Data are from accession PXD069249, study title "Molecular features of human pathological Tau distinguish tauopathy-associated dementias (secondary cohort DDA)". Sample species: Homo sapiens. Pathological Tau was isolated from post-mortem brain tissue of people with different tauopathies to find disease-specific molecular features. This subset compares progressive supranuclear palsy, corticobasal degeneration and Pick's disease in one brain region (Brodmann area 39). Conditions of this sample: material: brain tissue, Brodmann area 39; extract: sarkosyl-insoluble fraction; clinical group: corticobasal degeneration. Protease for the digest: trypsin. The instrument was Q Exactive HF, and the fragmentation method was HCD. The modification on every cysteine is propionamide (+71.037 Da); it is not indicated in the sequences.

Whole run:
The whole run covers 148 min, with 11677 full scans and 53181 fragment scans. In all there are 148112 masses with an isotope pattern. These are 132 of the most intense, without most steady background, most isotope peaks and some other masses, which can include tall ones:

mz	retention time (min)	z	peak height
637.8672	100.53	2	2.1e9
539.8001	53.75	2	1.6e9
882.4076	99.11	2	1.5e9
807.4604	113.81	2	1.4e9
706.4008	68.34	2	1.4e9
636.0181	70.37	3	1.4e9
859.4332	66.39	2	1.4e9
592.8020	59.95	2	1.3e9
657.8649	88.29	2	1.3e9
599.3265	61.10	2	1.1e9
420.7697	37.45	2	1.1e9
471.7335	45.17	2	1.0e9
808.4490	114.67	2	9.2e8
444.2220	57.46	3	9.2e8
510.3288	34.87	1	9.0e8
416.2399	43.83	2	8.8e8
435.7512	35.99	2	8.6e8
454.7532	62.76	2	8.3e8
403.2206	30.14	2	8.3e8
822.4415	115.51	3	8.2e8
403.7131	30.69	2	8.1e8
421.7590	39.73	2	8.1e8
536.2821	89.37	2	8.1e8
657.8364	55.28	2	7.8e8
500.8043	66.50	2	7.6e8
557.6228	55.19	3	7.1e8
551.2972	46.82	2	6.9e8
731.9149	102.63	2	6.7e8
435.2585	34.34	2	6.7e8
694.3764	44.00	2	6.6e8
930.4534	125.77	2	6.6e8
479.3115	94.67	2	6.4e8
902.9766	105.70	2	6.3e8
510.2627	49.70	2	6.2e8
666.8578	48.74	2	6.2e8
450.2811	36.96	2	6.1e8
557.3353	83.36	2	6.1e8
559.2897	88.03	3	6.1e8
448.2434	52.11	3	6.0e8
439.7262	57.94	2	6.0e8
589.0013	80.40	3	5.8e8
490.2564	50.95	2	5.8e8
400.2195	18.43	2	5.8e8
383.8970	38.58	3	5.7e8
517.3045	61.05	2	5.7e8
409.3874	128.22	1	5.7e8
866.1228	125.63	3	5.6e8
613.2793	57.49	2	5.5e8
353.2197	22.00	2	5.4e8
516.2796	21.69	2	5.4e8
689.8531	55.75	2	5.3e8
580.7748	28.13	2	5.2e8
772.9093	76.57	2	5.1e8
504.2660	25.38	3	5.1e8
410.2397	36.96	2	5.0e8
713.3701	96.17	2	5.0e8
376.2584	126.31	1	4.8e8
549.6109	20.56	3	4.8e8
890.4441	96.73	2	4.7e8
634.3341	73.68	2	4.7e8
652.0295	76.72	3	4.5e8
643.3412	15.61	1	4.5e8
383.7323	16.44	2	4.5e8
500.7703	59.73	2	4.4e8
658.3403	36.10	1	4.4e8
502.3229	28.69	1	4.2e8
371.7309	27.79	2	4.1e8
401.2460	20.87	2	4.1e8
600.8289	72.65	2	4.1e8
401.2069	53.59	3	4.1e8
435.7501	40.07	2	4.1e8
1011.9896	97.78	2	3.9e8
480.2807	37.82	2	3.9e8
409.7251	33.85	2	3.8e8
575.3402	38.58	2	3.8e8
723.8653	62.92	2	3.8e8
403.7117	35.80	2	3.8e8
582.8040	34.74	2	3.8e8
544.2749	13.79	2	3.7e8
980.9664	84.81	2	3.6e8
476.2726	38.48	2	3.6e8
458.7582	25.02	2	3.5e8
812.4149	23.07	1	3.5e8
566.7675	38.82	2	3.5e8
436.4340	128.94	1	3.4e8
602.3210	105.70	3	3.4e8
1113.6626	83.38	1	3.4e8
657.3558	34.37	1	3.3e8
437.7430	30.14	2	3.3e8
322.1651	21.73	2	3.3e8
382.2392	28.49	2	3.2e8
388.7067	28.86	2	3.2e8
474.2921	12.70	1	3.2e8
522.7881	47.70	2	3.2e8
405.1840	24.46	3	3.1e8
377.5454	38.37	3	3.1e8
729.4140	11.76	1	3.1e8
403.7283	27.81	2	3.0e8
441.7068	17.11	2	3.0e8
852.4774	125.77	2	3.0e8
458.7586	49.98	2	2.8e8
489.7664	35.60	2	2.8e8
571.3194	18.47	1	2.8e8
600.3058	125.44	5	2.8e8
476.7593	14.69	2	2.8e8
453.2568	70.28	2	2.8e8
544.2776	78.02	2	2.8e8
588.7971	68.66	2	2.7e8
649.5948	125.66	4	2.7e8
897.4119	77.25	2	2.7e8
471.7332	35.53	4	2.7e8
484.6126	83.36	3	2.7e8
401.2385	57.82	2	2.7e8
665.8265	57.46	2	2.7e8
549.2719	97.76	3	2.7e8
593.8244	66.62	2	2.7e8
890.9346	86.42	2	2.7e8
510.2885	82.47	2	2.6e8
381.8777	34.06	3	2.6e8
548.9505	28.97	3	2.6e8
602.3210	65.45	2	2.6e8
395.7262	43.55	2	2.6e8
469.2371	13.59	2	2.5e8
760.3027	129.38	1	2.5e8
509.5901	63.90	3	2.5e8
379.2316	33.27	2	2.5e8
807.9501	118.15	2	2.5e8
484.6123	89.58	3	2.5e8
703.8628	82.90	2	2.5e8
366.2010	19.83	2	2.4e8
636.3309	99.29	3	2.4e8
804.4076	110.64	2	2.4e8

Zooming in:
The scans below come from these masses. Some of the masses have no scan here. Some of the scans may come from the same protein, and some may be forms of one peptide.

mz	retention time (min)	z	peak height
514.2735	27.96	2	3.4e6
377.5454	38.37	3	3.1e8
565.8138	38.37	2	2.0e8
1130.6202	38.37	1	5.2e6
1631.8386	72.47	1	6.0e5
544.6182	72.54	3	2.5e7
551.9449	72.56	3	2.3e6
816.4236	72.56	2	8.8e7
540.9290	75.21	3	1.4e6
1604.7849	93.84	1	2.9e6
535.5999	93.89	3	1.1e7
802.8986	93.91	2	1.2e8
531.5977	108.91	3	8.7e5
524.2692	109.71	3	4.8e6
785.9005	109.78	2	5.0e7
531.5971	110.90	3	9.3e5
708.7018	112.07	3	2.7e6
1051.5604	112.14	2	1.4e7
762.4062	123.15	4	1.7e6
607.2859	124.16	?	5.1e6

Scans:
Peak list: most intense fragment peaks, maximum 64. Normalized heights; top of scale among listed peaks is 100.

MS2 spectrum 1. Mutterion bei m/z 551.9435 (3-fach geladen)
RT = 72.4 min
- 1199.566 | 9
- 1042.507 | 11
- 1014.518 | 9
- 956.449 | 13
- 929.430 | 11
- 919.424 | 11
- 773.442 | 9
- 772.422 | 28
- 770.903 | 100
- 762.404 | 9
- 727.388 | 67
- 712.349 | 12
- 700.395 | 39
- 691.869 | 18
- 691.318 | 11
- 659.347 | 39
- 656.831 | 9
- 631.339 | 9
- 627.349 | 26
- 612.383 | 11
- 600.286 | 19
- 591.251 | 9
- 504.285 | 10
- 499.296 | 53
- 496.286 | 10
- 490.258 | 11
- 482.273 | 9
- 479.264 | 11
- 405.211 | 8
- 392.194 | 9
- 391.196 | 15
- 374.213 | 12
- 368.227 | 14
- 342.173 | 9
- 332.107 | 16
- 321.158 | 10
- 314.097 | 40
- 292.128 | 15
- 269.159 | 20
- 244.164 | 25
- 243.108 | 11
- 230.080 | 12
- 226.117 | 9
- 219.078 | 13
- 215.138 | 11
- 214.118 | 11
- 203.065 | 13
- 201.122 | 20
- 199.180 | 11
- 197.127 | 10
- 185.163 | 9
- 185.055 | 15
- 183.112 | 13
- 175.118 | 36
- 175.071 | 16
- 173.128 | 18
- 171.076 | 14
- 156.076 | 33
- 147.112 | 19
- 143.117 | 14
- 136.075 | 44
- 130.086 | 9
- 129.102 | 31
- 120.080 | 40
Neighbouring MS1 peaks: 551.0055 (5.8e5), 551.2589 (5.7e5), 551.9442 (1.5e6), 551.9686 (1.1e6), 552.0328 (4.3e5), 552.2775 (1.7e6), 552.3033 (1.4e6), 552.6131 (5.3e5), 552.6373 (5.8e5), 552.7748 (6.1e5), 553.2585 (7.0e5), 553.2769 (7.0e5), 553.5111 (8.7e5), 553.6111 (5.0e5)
Likeliest peptide: VNQIGSVTEAIQACK plus a sodium ion in place of a proton (+21.982 Da), site not determined, probability 0.40
From: Gamma-enolase (ENO2, P09104), if the peptide is right
Peaks accounted for: [(129.102, "y1-H2O"), (130.086, "y1-NH3"), (147.112, "y1"), (214.118, "b2"), (321.158, "y2"), (342.173, "b3"), (392.194, "y3"), (600.286, "y11^2+"), (656.831, "y12^2+"), (712.349, "y13-NH3^2+"), (956.449, "y8"), (1199.566, "y11")]

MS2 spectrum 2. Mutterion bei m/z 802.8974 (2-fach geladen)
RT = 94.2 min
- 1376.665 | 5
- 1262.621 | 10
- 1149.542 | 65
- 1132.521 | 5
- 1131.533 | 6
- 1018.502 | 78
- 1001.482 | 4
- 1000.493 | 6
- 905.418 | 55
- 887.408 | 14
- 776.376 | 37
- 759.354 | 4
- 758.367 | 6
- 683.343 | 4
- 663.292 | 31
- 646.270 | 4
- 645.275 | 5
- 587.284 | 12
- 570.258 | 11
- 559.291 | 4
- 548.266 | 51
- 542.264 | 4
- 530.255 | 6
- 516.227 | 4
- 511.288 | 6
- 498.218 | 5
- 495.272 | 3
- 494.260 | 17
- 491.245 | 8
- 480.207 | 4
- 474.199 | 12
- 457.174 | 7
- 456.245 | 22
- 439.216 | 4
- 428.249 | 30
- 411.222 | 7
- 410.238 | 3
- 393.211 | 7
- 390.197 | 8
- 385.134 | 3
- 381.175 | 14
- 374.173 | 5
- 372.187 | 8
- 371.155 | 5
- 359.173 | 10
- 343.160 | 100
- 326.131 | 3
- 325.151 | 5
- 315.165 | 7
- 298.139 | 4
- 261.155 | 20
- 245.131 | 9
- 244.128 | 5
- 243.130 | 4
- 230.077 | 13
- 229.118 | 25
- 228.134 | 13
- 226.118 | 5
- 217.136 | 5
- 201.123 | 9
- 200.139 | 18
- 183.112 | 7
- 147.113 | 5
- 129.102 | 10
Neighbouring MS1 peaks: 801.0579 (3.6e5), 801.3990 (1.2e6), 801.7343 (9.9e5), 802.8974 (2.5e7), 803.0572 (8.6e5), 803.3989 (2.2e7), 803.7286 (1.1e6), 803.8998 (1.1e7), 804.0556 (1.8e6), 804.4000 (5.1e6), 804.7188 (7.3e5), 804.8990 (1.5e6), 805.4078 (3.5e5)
Likeliest peptide: LDNLMLELDGTENK, probability 0.99
From: Gamma-enolase (ENO2, P09104)
Peaks accounted for: [(129.102, "y1-H2O"), (147.113, "y1"), (200.139, "int(NL-CO)"), (201.123, "a2"), (217.136, "int(LM-CO)"), (228.134, "int(NL)"), (229.118, "b2"), (230.077, "int(DN)"), (244.128, "y2-NH3"), (245.131, "int(LM)"), (261.155, "y2"), (315.165, "a3"), (325.151, "b3-H2O"), (326.131, "b3-NH3"), (343.160, "b3"), (359.173, "int(NLM)"), (372.187, "y3-H2O"), (374.173, "int(MLE)"), (390.197, "y3"), (428.249, "a4"), (439.216, "b4-NH3"), (456.245, "b4"), (474.199, "int(DNLM)"), (491.245, "y4"), (530.255, "y5-H2O"), (548.266, "y5"), (559.291, "a5"), (570.258, "b5-NH3"), (587.284, "b5"), (646.270, "y6-NH3"), (663.292, "y6"), (683.343, "b6-NH3"), (758.367, "y7-H2O"), (759.354, "y7-NH3"), (776.376, "y7"), (887.408, "y8-H2O"), (905.418, "y8"), (1000.493, "y9-H2O"), (1001.482, "y9-NH3"), (1018.502, "y9"), (1131.533, "y10-H2O"), (1132.521, "y10-NH3"), (1149.542, "y10"), (1262.621, "y11"), (1376.665, "y12")]

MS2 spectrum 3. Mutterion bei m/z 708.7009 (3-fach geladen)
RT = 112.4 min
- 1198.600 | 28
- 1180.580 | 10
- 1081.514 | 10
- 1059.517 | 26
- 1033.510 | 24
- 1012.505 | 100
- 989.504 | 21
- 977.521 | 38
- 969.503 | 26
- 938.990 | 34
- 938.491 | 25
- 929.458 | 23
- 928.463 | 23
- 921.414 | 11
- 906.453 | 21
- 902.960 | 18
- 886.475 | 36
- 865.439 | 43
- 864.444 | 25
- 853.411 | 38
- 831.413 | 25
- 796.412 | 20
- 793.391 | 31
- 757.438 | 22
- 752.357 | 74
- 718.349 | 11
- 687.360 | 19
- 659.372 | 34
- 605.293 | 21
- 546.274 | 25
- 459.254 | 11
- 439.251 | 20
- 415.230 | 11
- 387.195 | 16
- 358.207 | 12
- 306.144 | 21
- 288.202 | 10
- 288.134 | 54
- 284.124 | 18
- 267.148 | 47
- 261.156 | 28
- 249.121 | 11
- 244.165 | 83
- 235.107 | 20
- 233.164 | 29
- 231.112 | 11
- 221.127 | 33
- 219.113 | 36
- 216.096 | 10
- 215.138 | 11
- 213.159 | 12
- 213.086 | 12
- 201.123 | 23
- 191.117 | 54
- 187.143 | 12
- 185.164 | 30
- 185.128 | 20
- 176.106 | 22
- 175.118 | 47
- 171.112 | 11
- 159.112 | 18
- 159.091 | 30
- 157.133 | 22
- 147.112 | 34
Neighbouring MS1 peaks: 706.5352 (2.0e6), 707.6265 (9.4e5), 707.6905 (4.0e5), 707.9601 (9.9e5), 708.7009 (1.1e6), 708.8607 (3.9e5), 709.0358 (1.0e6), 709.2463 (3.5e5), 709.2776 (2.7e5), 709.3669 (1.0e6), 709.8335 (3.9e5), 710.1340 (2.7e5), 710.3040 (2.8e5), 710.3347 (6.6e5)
Likeliest peptide: FTANVGIQIVGDDLTVTNPK with a sodium ion in place of a proton (+21.982 Da); the site is not settled, probability 0.90
From: Gamma-enolase (ENO2, P09104)
Peaks accounted for: [(147.112, "y1"), (221.127, "a2"), (231.112, "b2-H2O"), (244.165, "y2"), (249.121, "b2"), (358.207, "y3"), (459.254, "y4"), (659.372, "y6"), (796.412, "y15^2+"), (902.960, "y17^2+"), (938.491, "y18^2+"), (938.990, "y18^2+ iso1"), (1081.514, "y10"), (1180.580, "y11"), (1198.600, "b12-NH3")]

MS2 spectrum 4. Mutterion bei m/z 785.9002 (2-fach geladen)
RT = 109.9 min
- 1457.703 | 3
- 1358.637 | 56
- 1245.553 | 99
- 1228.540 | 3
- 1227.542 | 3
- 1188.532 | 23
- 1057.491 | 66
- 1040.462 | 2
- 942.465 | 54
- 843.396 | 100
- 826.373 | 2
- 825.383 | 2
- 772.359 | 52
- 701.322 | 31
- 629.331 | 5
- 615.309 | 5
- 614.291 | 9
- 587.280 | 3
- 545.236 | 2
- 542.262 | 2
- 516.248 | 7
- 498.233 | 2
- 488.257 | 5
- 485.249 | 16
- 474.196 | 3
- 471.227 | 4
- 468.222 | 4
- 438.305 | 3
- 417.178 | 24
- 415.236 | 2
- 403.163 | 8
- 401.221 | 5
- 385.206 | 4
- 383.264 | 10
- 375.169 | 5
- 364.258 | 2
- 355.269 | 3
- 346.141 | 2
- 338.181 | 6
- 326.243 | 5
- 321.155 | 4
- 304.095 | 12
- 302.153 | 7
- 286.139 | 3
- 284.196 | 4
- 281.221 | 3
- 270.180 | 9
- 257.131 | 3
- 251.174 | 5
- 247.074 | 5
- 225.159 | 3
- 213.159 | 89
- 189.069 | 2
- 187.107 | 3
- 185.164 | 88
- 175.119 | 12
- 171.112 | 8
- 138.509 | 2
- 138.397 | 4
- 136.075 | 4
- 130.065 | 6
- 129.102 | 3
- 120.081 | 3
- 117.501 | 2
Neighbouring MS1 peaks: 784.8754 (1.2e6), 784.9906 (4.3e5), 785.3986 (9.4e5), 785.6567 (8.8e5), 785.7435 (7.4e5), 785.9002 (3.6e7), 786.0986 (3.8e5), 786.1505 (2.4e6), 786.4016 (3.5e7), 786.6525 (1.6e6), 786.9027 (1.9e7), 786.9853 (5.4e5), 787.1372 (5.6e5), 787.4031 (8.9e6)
Likeliest peptide: IVIGMDVAASEFYR, probability 0.99
From: Gamma-enolase (ENO2, P09104)
Peaks accounted for: [(120.081, "imm(F)"), (136.075, "imm(Y)"), (171.112, "int(IG)"), (175.119, "y1"), (185.164, "a2"), (189.069, "int(GM)"), (213.159, "b2"), (247.074, "int(MD)"), (270.180, "int(VIG)"), (286.139, "int(DVA)"), (302.153, "int(IGM)"), (304.095, "int(GMD)"), (321.155, "y2-NH3"), (326.243, "b3"), (338.181, "y2"), (346.141, "int(MDV)"), (355.269, "a4"), (383.264, "b4"), (401.221, "int(VIGM)"), (403.163, "int(GMDV)"), (417.178, "int(IGMD)"), (468.222, "y3-NH3"), (485.249, "y3"), (614.291, "y4"), (629.331, "b6"), (701.322, "y5"), (772.359, "y6"), (825.383, "y7-H2O"), (826.373, "y7-NH3"), (843.396, "y7"), (942.465, "y8"), (1040.462, "y9-NH3"), (1057.491, "y9"), (1188.532, "y10"), (1227.542, "y11-H2O"), (1228.540, "y11-H2O iso1"), (1245.553, "y11"), (1358.637, "y12"), (1457.703, "y13")]

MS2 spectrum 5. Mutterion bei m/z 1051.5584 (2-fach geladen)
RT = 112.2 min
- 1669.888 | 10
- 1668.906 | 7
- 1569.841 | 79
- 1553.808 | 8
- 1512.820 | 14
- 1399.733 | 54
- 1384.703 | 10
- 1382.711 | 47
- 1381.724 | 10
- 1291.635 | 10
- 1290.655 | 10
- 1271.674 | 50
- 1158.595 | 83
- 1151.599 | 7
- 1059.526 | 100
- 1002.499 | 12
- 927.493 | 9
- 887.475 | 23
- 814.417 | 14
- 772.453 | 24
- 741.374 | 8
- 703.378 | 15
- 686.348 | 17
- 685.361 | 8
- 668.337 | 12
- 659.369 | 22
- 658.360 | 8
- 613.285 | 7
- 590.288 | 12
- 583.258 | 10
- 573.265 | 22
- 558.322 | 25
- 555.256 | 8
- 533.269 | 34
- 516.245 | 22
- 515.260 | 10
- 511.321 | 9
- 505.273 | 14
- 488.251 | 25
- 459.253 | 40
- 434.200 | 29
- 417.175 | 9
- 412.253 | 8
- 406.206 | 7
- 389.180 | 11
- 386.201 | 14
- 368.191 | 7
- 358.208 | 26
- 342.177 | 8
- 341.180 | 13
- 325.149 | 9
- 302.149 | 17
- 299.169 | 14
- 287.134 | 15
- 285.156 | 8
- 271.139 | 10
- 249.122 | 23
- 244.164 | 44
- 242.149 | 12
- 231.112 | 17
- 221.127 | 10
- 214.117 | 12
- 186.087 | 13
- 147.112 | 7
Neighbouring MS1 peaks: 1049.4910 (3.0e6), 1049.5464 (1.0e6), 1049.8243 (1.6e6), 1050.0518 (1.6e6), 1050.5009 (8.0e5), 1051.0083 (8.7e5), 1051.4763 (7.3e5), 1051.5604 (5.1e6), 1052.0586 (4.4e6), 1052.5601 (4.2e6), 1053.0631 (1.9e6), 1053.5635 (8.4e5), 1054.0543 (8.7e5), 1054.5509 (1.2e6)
Against scan 3, the neutral mass is about 21.98 Da lighter. Shared peaks include scan 3's b2, y1, y2, y3, y4 and y6. Moved by the same mass, divided by the ion's charge: that scan's y10 to 1059.526, y11 to 1158.595, y18^2+ to 927.493.
Likeliest peptide: FTANVGIQIVGDDLTVTNPK, probability 0.99
From: Gamma-enolase (ENO2, P09104)
Peaks accounted for: [(147.112, "y1"), (186.087, "int(AN)"), (214.117, "int(NV)"), (221.127, "a2"), (231.112, "b2-H2O"), (242.149, "int(IQ)"), (244.164, "y2"), (249.122, "b2"), (271.139, "int(NVG)"), (285.156, "int(ANV)"), (287.134, "int(TAN)"), (299.169, "int(GIQ)"), (302.149, "b3-H2O"), (341.180, "y3-NH3"), (342.177, "int(ANVG)"), (358.208, "y3"), (386.201, "int(TANV)"), (406.206, "a4"), (412.253, "int(GIQI)"), (417.175, "b4-NH3"), (434.200, "b4"), (459.253, "y4"), (505.273, "a5"), (515.260, "b5-H2O"), (516.245, "b5-NH3"), (533.269, "b5"), (558.322, "y5"), (573.265, "b6-NH3"), (590.288, "b6"), (659.369, "y6"), (685.361, "b7-H2O"), (686.348, "b7-NH3"), (703.378, "b7"), (772.453, "y7"), (887.475, "y8"), (927.493, "y18^2+"), (1002.499, "y9"), (1059.526, "y10"), (1158.595, "y11"), (1271.674, "y12"), (1381.724, "y13-H2O"), (1382.711, "y13-NH3"), (1399.733, "y13"), (1512.820, "y14"), (1569.841, "y15"), (1668.906, "y16")]

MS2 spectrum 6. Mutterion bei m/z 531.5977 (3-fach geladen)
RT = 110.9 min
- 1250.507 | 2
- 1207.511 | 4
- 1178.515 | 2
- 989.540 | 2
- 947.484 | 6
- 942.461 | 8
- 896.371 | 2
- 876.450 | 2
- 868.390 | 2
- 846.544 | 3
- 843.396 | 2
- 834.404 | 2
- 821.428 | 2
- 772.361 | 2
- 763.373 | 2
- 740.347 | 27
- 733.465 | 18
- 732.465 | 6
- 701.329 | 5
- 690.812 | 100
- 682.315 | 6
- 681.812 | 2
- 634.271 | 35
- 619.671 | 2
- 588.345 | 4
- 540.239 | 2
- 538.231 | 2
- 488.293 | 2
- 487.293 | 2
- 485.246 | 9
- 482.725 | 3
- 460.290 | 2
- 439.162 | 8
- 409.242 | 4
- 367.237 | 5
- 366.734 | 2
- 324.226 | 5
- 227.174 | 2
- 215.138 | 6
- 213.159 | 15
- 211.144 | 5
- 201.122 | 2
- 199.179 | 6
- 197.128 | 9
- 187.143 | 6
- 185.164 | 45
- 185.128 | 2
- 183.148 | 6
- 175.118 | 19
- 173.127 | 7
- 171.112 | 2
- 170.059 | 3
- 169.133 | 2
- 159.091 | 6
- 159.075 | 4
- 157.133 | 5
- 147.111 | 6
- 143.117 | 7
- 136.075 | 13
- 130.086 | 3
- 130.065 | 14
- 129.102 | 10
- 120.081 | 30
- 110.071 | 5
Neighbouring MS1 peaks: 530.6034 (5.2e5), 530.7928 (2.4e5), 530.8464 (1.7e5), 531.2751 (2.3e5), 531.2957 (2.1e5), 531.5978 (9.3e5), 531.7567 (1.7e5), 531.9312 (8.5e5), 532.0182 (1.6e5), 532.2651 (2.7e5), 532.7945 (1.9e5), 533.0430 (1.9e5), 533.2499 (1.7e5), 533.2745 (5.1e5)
Against scan 4, this peptide measures about 21.99 Da heavier. Recurring here: scan 4's b2, y1, y3, y5, y6, y7 and y8.
Likeliest peptide: IVIGMDVAASEFYR + a sodium ion in place of a proton (+21.982 Da) (site open), probability 0.90
From: Gamma-enolase (ENO2, P09104)
Peaks accounted for: [(120.081, "imm(F)"), (136.075, "imm(Y)"), (143.117, "int(IG-CO)"), (159.075, "int(AS)"), (171.112, "int(IG)"), (175.118, "y1"), (185.164, "a2"), (213.159, "b2"), (439.162, "int(IGMD[+21.9819])"), (485.246, "y3"), (540.239, "y9^2+"), (634.271, "y11^2+"), (681.812, "y12-H2O^2+"), (690.812, "y12^2+"), (701.329, "y5"), (740.347, "y13^2+"), (772.361, "y6"), (843.396, "y7"), (942.461, "y8"), (1250.507, "y11-NH3")]

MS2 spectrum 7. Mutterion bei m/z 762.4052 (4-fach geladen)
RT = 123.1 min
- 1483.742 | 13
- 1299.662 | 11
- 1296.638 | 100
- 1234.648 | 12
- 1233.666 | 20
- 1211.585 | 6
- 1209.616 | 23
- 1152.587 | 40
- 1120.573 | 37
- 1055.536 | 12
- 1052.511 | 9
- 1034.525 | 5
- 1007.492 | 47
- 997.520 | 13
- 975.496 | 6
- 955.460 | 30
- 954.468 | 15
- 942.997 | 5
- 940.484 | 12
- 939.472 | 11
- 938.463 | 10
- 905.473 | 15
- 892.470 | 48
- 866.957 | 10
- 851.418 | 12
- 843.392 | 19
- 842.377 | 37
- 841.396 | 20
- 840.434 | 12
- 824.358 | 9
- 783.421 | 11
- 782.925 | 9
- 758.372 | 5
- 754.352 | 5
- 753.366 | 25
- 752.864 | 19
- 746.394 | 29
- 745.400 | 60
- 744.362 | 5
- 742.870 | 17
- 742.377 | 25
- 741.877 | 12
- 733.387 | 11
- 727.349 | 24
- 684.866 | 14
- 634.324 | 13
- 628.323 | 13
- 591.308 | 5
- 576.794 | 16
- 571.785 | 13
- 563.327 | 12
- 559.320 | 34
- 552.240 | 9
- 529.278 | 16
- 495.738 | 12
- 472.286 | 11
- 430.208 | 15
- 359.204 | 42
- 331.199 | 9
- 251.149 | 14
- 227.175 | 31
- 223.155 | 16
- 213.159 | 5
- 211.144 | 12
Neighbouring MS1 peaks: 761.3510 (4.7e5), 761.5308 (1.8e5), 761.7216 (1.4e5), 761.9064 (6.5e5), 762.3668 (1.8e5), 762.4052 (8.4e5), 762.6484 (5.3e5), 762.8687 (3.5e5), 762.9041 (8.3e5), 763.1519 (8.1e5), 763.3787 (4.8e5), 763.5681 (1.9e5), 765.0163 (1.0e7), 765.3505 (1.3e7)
Likeliest peptide: HIAQLAGNSDLILPVPAFNVINGGSHAGNK + a sodium ion in place of a proton (+21.982 Da) (site open), probability 0.40
From: Gamma-enolase (ENO2, P09104), if the peptide is right
Peaks accounted for: [(223.155, "a2"), (251.149, "b2"), (430.208, "int(PAFN)"), (529.278, "int(PAFNV)"), (563.327, "b5"), (571.785, "b11^2+"), (628.323, "b12^2+"), (684.866, "b13^2+"), (727.349, "y8"), (733.387, "b14^2+"), (741.877, "y15^2+"), (782.925, "b15^2+"), (783.421, "b15^2+ iso1"), (824.358, "y9-NH3"), (841.396, "y9"), (866.957, "b17^2+"), (892.470, "b9"), (954.468, "y10"), (997.520, "b19^2+"), (1296.638, "y13-H2O")]

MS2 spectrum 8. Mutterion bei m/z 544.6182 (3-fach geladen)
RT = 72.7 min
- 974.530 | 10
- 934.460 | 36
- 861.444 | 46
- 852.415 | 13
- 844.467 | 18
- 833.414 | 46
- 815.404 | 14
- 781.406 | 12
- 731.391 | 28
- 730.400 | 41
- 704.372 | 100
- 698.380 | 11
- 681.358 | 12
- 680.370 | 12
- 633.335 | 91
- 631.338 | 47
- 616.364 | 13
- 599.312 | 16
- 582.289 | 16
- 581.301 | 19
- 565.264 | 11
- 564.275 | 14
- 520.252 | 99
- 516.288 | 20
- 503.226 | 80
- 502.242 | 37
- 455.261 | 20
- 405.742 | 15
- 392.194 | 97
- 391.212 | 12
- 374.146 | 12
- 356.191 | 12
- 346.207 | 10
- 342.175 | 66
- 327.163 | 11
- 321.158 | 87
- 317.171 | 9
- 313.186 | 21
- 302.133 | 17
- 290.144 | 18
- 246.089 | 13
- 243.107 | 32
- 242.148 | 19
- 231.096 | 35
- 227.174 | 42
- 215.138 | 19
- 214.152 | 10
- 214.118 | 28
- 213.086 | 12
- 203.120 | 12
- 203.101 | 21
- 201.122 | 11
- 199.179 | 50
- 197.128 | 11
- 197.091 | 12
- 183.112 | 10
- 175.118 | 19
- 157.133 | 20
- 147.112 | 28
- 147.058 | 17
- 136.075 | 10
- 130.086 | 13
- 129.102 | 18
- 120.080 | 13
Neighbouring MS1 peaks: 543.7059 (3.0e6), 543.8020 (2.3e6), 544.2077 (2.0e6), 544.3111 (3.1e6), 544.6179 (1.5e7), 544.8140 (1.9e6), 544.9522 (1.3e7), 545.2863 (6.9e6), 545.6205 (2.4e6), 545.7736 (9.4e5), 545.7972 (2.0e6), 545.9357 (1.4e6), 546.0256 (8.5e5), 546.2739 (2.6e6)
Likeliest peptide: VNQIGSVTEAIQACK, probability 0.99
From: Gamma-enolase (ENO2, P09104)
Peaks accounted for: [(129.102, "y1-H2O"), (130.086, "y1-NH3"), (147.112, "y1"), (183.112, "int(VT-H2O)"), (197.091, "b2-NH3"), (201.122, "int(VT)"), (203.101, "int(TE-CO)"), (213.086, "int(TE-H2O)"), (214.118, "b2"), (214.152, "int(QI-CO)"), (231.096, "int(TE)"), (242.148, "int(QI)"), (243.107, "int(NQ)"), (246.089, "int(AC)"), (302.133, "int(TEA)"), (313.186, "int(AIQ)"), (317.171, "y5^2+"), (321.158, "y2"), (342.175, "b3"), (356.191, "int(NQI)"), (374.146, "int(QAC)"), (392.194, "y3"), (455.261, "b4"), (502.242, "y4-H2O"), (503.226, "y4-NH3"), (520.252, "y4"), (581.301, "b6-H2O"), (582.289, "b6-NH3"), (599.312, "b6"), (633.335, "y5"), (680.370, "b7-H2O"), (681.358, "b7-NH3"), (698.380, "b7"), (704.372, "y6"), (815.404, "y7-H2O"), (833.414, "y7"), (934.460, "y8")]

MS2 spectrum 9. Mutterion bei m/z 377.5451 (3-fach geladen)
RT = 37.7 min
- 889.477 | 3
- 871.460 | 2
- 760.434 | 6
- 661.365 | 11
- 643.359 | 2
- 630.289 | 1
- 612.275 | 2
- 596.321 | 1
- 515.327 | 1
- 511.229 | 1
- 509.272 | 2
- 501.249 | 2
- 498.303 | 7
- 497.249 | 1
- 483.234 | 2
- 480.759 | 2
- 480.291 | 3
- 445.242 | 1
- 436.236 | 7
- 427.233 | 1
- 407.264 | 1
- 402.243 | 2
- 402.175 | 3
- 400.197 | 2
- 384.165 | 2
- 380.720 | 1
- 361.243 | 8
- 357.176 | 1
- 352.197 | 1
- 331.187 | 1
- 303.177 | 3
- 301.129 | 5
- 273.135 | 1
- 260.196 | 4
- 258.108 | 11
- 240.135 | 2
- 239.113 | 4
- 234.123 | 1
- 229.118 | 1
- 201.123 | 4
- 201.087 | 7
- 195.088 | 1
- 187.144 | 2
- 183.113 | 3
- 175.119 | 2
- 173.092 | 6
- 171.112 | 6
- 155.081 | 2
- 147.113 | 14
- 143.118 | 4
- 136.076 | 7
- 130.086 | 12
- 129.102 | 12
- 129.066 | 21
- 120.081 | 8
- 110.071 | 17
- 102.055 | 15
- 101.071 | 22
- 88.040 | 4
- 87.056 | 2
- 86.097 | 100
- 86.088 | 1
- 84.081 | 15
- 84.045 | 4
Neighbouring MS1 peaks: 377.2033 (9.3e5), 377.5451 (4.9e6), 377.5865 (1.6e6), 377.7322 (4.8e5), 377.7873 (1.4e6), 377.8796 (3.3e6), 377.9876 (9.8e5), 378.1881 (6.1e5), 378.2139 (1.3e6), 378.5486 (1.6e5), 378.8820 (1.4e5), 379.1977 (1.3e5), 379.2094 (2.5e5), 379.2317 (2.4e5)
Likeliest peptide: LGAEVYHTLK, probability 0.99
From: Gamma-enolase (ENO2, P09104)
Peaks accounted for: [(84.045, "imm(E-H2O)"), (84.081, "imm(K-NH3)"), (86.097, "imm(L/I)"), (101.071, "int(GA-CO)"), (102.055, "imm(E)"), (110.071, "imm(H)"), (129.066, "int(GA)"), (129.102, "y1-H2O"), (130.086, "y1-NH3"), (136.076, "imm(Y)"), (143.118, "a2"), (147.113, "y1"), (171.112, "b2"), (173.092, "int(AE-CO)"), (201.087, "int(AE)"), (201.123, "int(EV-CO)"), (229.118, "int(EV)"), (239.113, "int(HT)"), (258.108, "int(GAE)"), (260.196, "y2"), (273.135, "int(YH-CO)"), (301.129, "int(YH)"), (331.187, "y5^2+"), (352.197, "int(HTL)"), (357.176, "int(GAEV)"), (361.243, "y3"), (380.720, "y6^2+"), (384.165, "int(YHT-H2O)"), (400.197, "int(VYH)"), (402.175, "int(YHT)"), (436.236, "y7-H2O^2+"), (445.242, "y7^2+"), (480.291, "y4-H2O"), (480.759, "y8^2+"), (498.303, "y4"), (501.249, "int(VYHT)"), (509.272, "y9^2+"), (643.359, "y5-H2O"), (661.365, "y5"), (760.434, "y6"), (871.460, "y7-H2O"), (889.477, "y7")]

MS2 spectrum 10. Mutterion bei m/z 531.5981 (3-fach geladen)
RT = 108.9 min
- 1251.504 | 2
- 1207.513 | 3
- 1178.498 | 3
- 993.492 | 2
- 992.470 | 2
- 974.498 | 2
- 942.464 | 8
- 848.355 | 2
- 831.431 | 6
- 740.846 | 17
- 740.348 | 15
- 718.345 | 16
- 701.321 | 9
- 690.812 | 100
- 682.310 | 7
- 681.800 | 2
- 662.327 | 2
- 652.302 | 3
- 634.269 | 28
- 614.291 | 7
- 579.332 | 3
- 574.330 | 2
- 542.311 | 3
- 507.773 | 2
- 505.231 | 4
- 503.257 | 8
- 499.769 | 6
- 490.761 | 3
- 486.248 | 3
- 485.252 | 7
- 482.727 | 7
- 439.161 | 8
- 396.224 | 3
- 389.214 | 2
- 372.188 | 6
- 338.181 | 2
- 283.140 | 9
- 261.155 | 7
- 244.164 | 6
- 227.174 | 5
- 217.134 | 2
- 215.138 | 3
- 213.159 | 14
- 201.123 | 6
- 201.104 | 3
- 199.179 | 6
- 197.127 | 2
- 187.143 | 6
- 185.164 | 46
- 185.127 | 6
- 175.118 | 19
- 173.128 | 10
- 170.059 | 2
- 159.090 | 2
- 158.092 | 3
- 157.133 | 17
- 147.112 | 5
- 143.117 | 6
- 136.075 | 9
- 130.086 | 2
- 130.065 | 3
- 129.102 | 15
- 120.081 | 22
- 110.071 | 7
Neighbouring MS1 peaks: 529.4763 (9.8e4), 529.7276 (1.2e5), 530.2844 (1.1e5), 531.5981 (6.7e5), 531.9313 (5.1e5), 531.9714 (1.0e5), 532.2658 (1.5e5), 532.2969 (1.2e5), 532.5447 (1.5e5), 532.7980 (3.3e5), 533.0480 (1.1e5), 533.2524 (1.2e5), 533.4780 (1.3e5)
The same precursor as scan 6, but 2 min earlier. The peaks in common include that scan's b2, y1, y3, y5, y8, y11^2+, y12^2+ and y13^2+.
Likeliest peptide: IVIGMDVAASEFYR with a sodium ion in place of a proton (+21.982 Da) (unlocalised), probability 0.90
From: Gamma-enolase (ENO2, P09104)
Peaks accounted for: [(120.081, "imm(F)"), (136.075, "imm(Y)"), (158.092, "y1-NH3"), (175.118, "y1"), (185.164, "a2"), (213.159, "b2"), (338.181, "y2"), (439.161, "int(IGMD[+21.9819])"), (485.252, "y3"), (614.291, "y4"), (634.269, "y11^2+"), (681.800, "y12-H2O^2+"), (690.812, "y12^2+"), (701.321, "y5"), (740.348, "y13^2+"), (740.846, "y13^2+ iso1"), (942.464, "y8")]

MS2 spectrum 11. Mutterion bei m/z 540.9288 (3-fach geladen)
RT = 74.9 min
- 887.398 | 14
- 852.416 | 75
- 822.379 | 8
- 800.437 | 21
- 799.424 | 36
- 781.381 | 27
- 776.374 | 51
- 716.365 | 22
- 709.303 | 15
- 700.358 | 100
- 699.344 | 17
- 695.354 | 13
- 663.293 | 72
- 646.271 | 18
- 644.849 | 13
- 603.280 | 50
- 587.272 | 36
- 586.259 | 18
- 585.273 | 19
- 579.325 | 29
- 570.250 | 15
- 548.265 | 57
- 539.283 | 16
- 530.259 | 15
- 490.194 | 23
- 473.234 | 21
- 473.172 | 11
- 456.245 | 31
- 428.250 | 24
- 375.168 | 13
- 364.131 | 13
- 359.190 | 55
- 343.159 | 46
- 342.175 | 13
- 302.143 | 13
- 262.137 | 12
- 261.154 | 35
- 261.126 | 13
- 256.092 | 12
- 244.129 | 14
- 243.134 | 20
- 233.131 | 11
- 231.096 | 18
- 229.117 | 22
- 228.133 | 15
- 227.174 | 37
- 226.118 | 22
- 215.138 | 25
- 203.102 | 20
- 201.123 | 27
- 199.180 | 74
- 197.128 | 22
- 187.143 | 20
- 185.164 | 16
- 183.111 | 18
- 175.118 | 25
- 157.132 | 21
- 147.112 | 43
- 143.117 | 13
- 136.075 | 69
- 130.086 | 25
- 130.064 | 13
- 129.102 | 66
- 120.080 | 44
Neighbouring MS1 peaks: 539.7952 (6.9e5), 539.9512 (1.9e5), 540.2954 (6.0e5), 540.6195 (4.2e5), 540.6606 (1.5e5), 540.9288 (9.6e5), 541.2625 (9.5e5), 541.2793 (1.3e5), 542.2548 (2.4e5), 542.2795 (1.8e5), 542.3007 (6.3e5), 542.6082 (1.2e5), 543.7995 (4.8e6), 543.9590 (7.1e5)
Against scan 2, this peptide measures about 15.98 Da heavier. Recurring here: scan 2's b2, b3, b4, y1, y2, y5, y6 and y7. Moved by the same mass: that scan's b5 to 603.280.
Likeliest peptide: LDNLM[+15.9949]LELDGTENK, probability 0.99
From: Gamma-enolase (ENO2, P09104)
Peaks accounted for: [(129.102, "y1-H2O"), (130.086, "y1-NH3"), (147.112, "y1"), (201.123, "a2"), (229.117, "b2"), (244.129, "y2-NH3"), (261.154, "y2"), (343.159, "b3"), (375.168, "int(NLM[+15.9949])"), (428.250, "a4"), (456.245, "b4"), (473.234, "y4-H2O"), (490.194, "int(DNLM[+15.9949])"), (530.259, "y5-H2O"), (539.283, "b5-CH4SO"), (548.265, "y5"), (585.273, "b5-H2O"), (603.280, "b5"), (646.271, "y6-NH3"), (663.293, "y6"), (716.365, "b6"), (776.374, "y7")]

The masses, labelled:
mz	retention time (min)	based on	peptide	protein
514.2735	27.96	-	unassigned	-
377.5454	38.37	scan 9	LGAEVYHTLK	ENO2
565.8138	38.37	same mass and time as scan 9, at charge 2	LGAEVYHTLK	ENO2
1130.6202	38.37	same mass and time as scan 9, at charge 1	LGAEVYHTLK	ENO2
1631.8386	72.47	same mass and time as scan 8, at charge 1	VNQIGSVTEAIQACK	ENO2
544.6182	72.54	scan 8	VNQIGSVTEAIQACK	ENO2
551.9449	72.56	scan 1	VNQIGSVTEAIQACK with a sodium ion in place of a proton (+21.982 Da) (unlocalised) (only a guess)	ENO2, if the peptide is right
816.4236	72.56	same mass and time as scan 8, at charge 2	VNQIGSVTEAIQACK	ENO2
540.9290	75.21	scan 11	LDNLM[+15.9949]LELDGTENK	ENO2
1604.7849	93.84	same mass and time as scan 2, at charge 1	LDNLMLELDGTENK	ENO2
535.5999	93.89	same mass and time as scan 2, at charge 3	LDNLMLELDGTENK	ENO2
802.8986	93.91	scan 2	LDNLMLELDGTENK	ENO2
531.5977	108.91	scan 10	IVIGMDVAASEFYR plus a sodium ion in place of a proton (+21.982 Da), site not determined	ENO2
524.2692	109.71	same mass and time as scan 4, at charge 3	IVIGMDVAASEFYR	ENO2
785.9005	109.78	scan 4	IVIGMDVAASEFYR	ENO2
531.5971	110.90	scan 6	IVIGMDVAASEFYR and a sodium ion in place of a proton (+21.982 Da), position not fixed by the fragments	ENO2
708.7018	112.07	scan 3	FTANVGIQIVGDDLTVTNPK plus a sodium ion in place of a proton (+21.982 Da), site not determined	ENO2
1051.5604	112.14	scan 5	FTANVGIQIVGDDLTVTNPK	ENO2
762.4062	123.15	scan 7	HIAQLAGNSDLILPVPAFNVINGGSHAGNK and a sodium ion in place of a proton (+21.982 Da), position not fixed by the fragments (only a guess)	ENO2, if the peptide is right
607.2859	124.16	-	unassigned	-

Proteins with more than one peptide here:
- Scans 2, 3, 4, 5, 6, 8, 9, 10 and 11: 5 peptides of Gamma-enolase (ENO2, P09104). These scans cover residues 90-103, 184-193, 240-253, 307-326 and 344-358 of its 434 residues. Scans 1 and 7 may belong here too.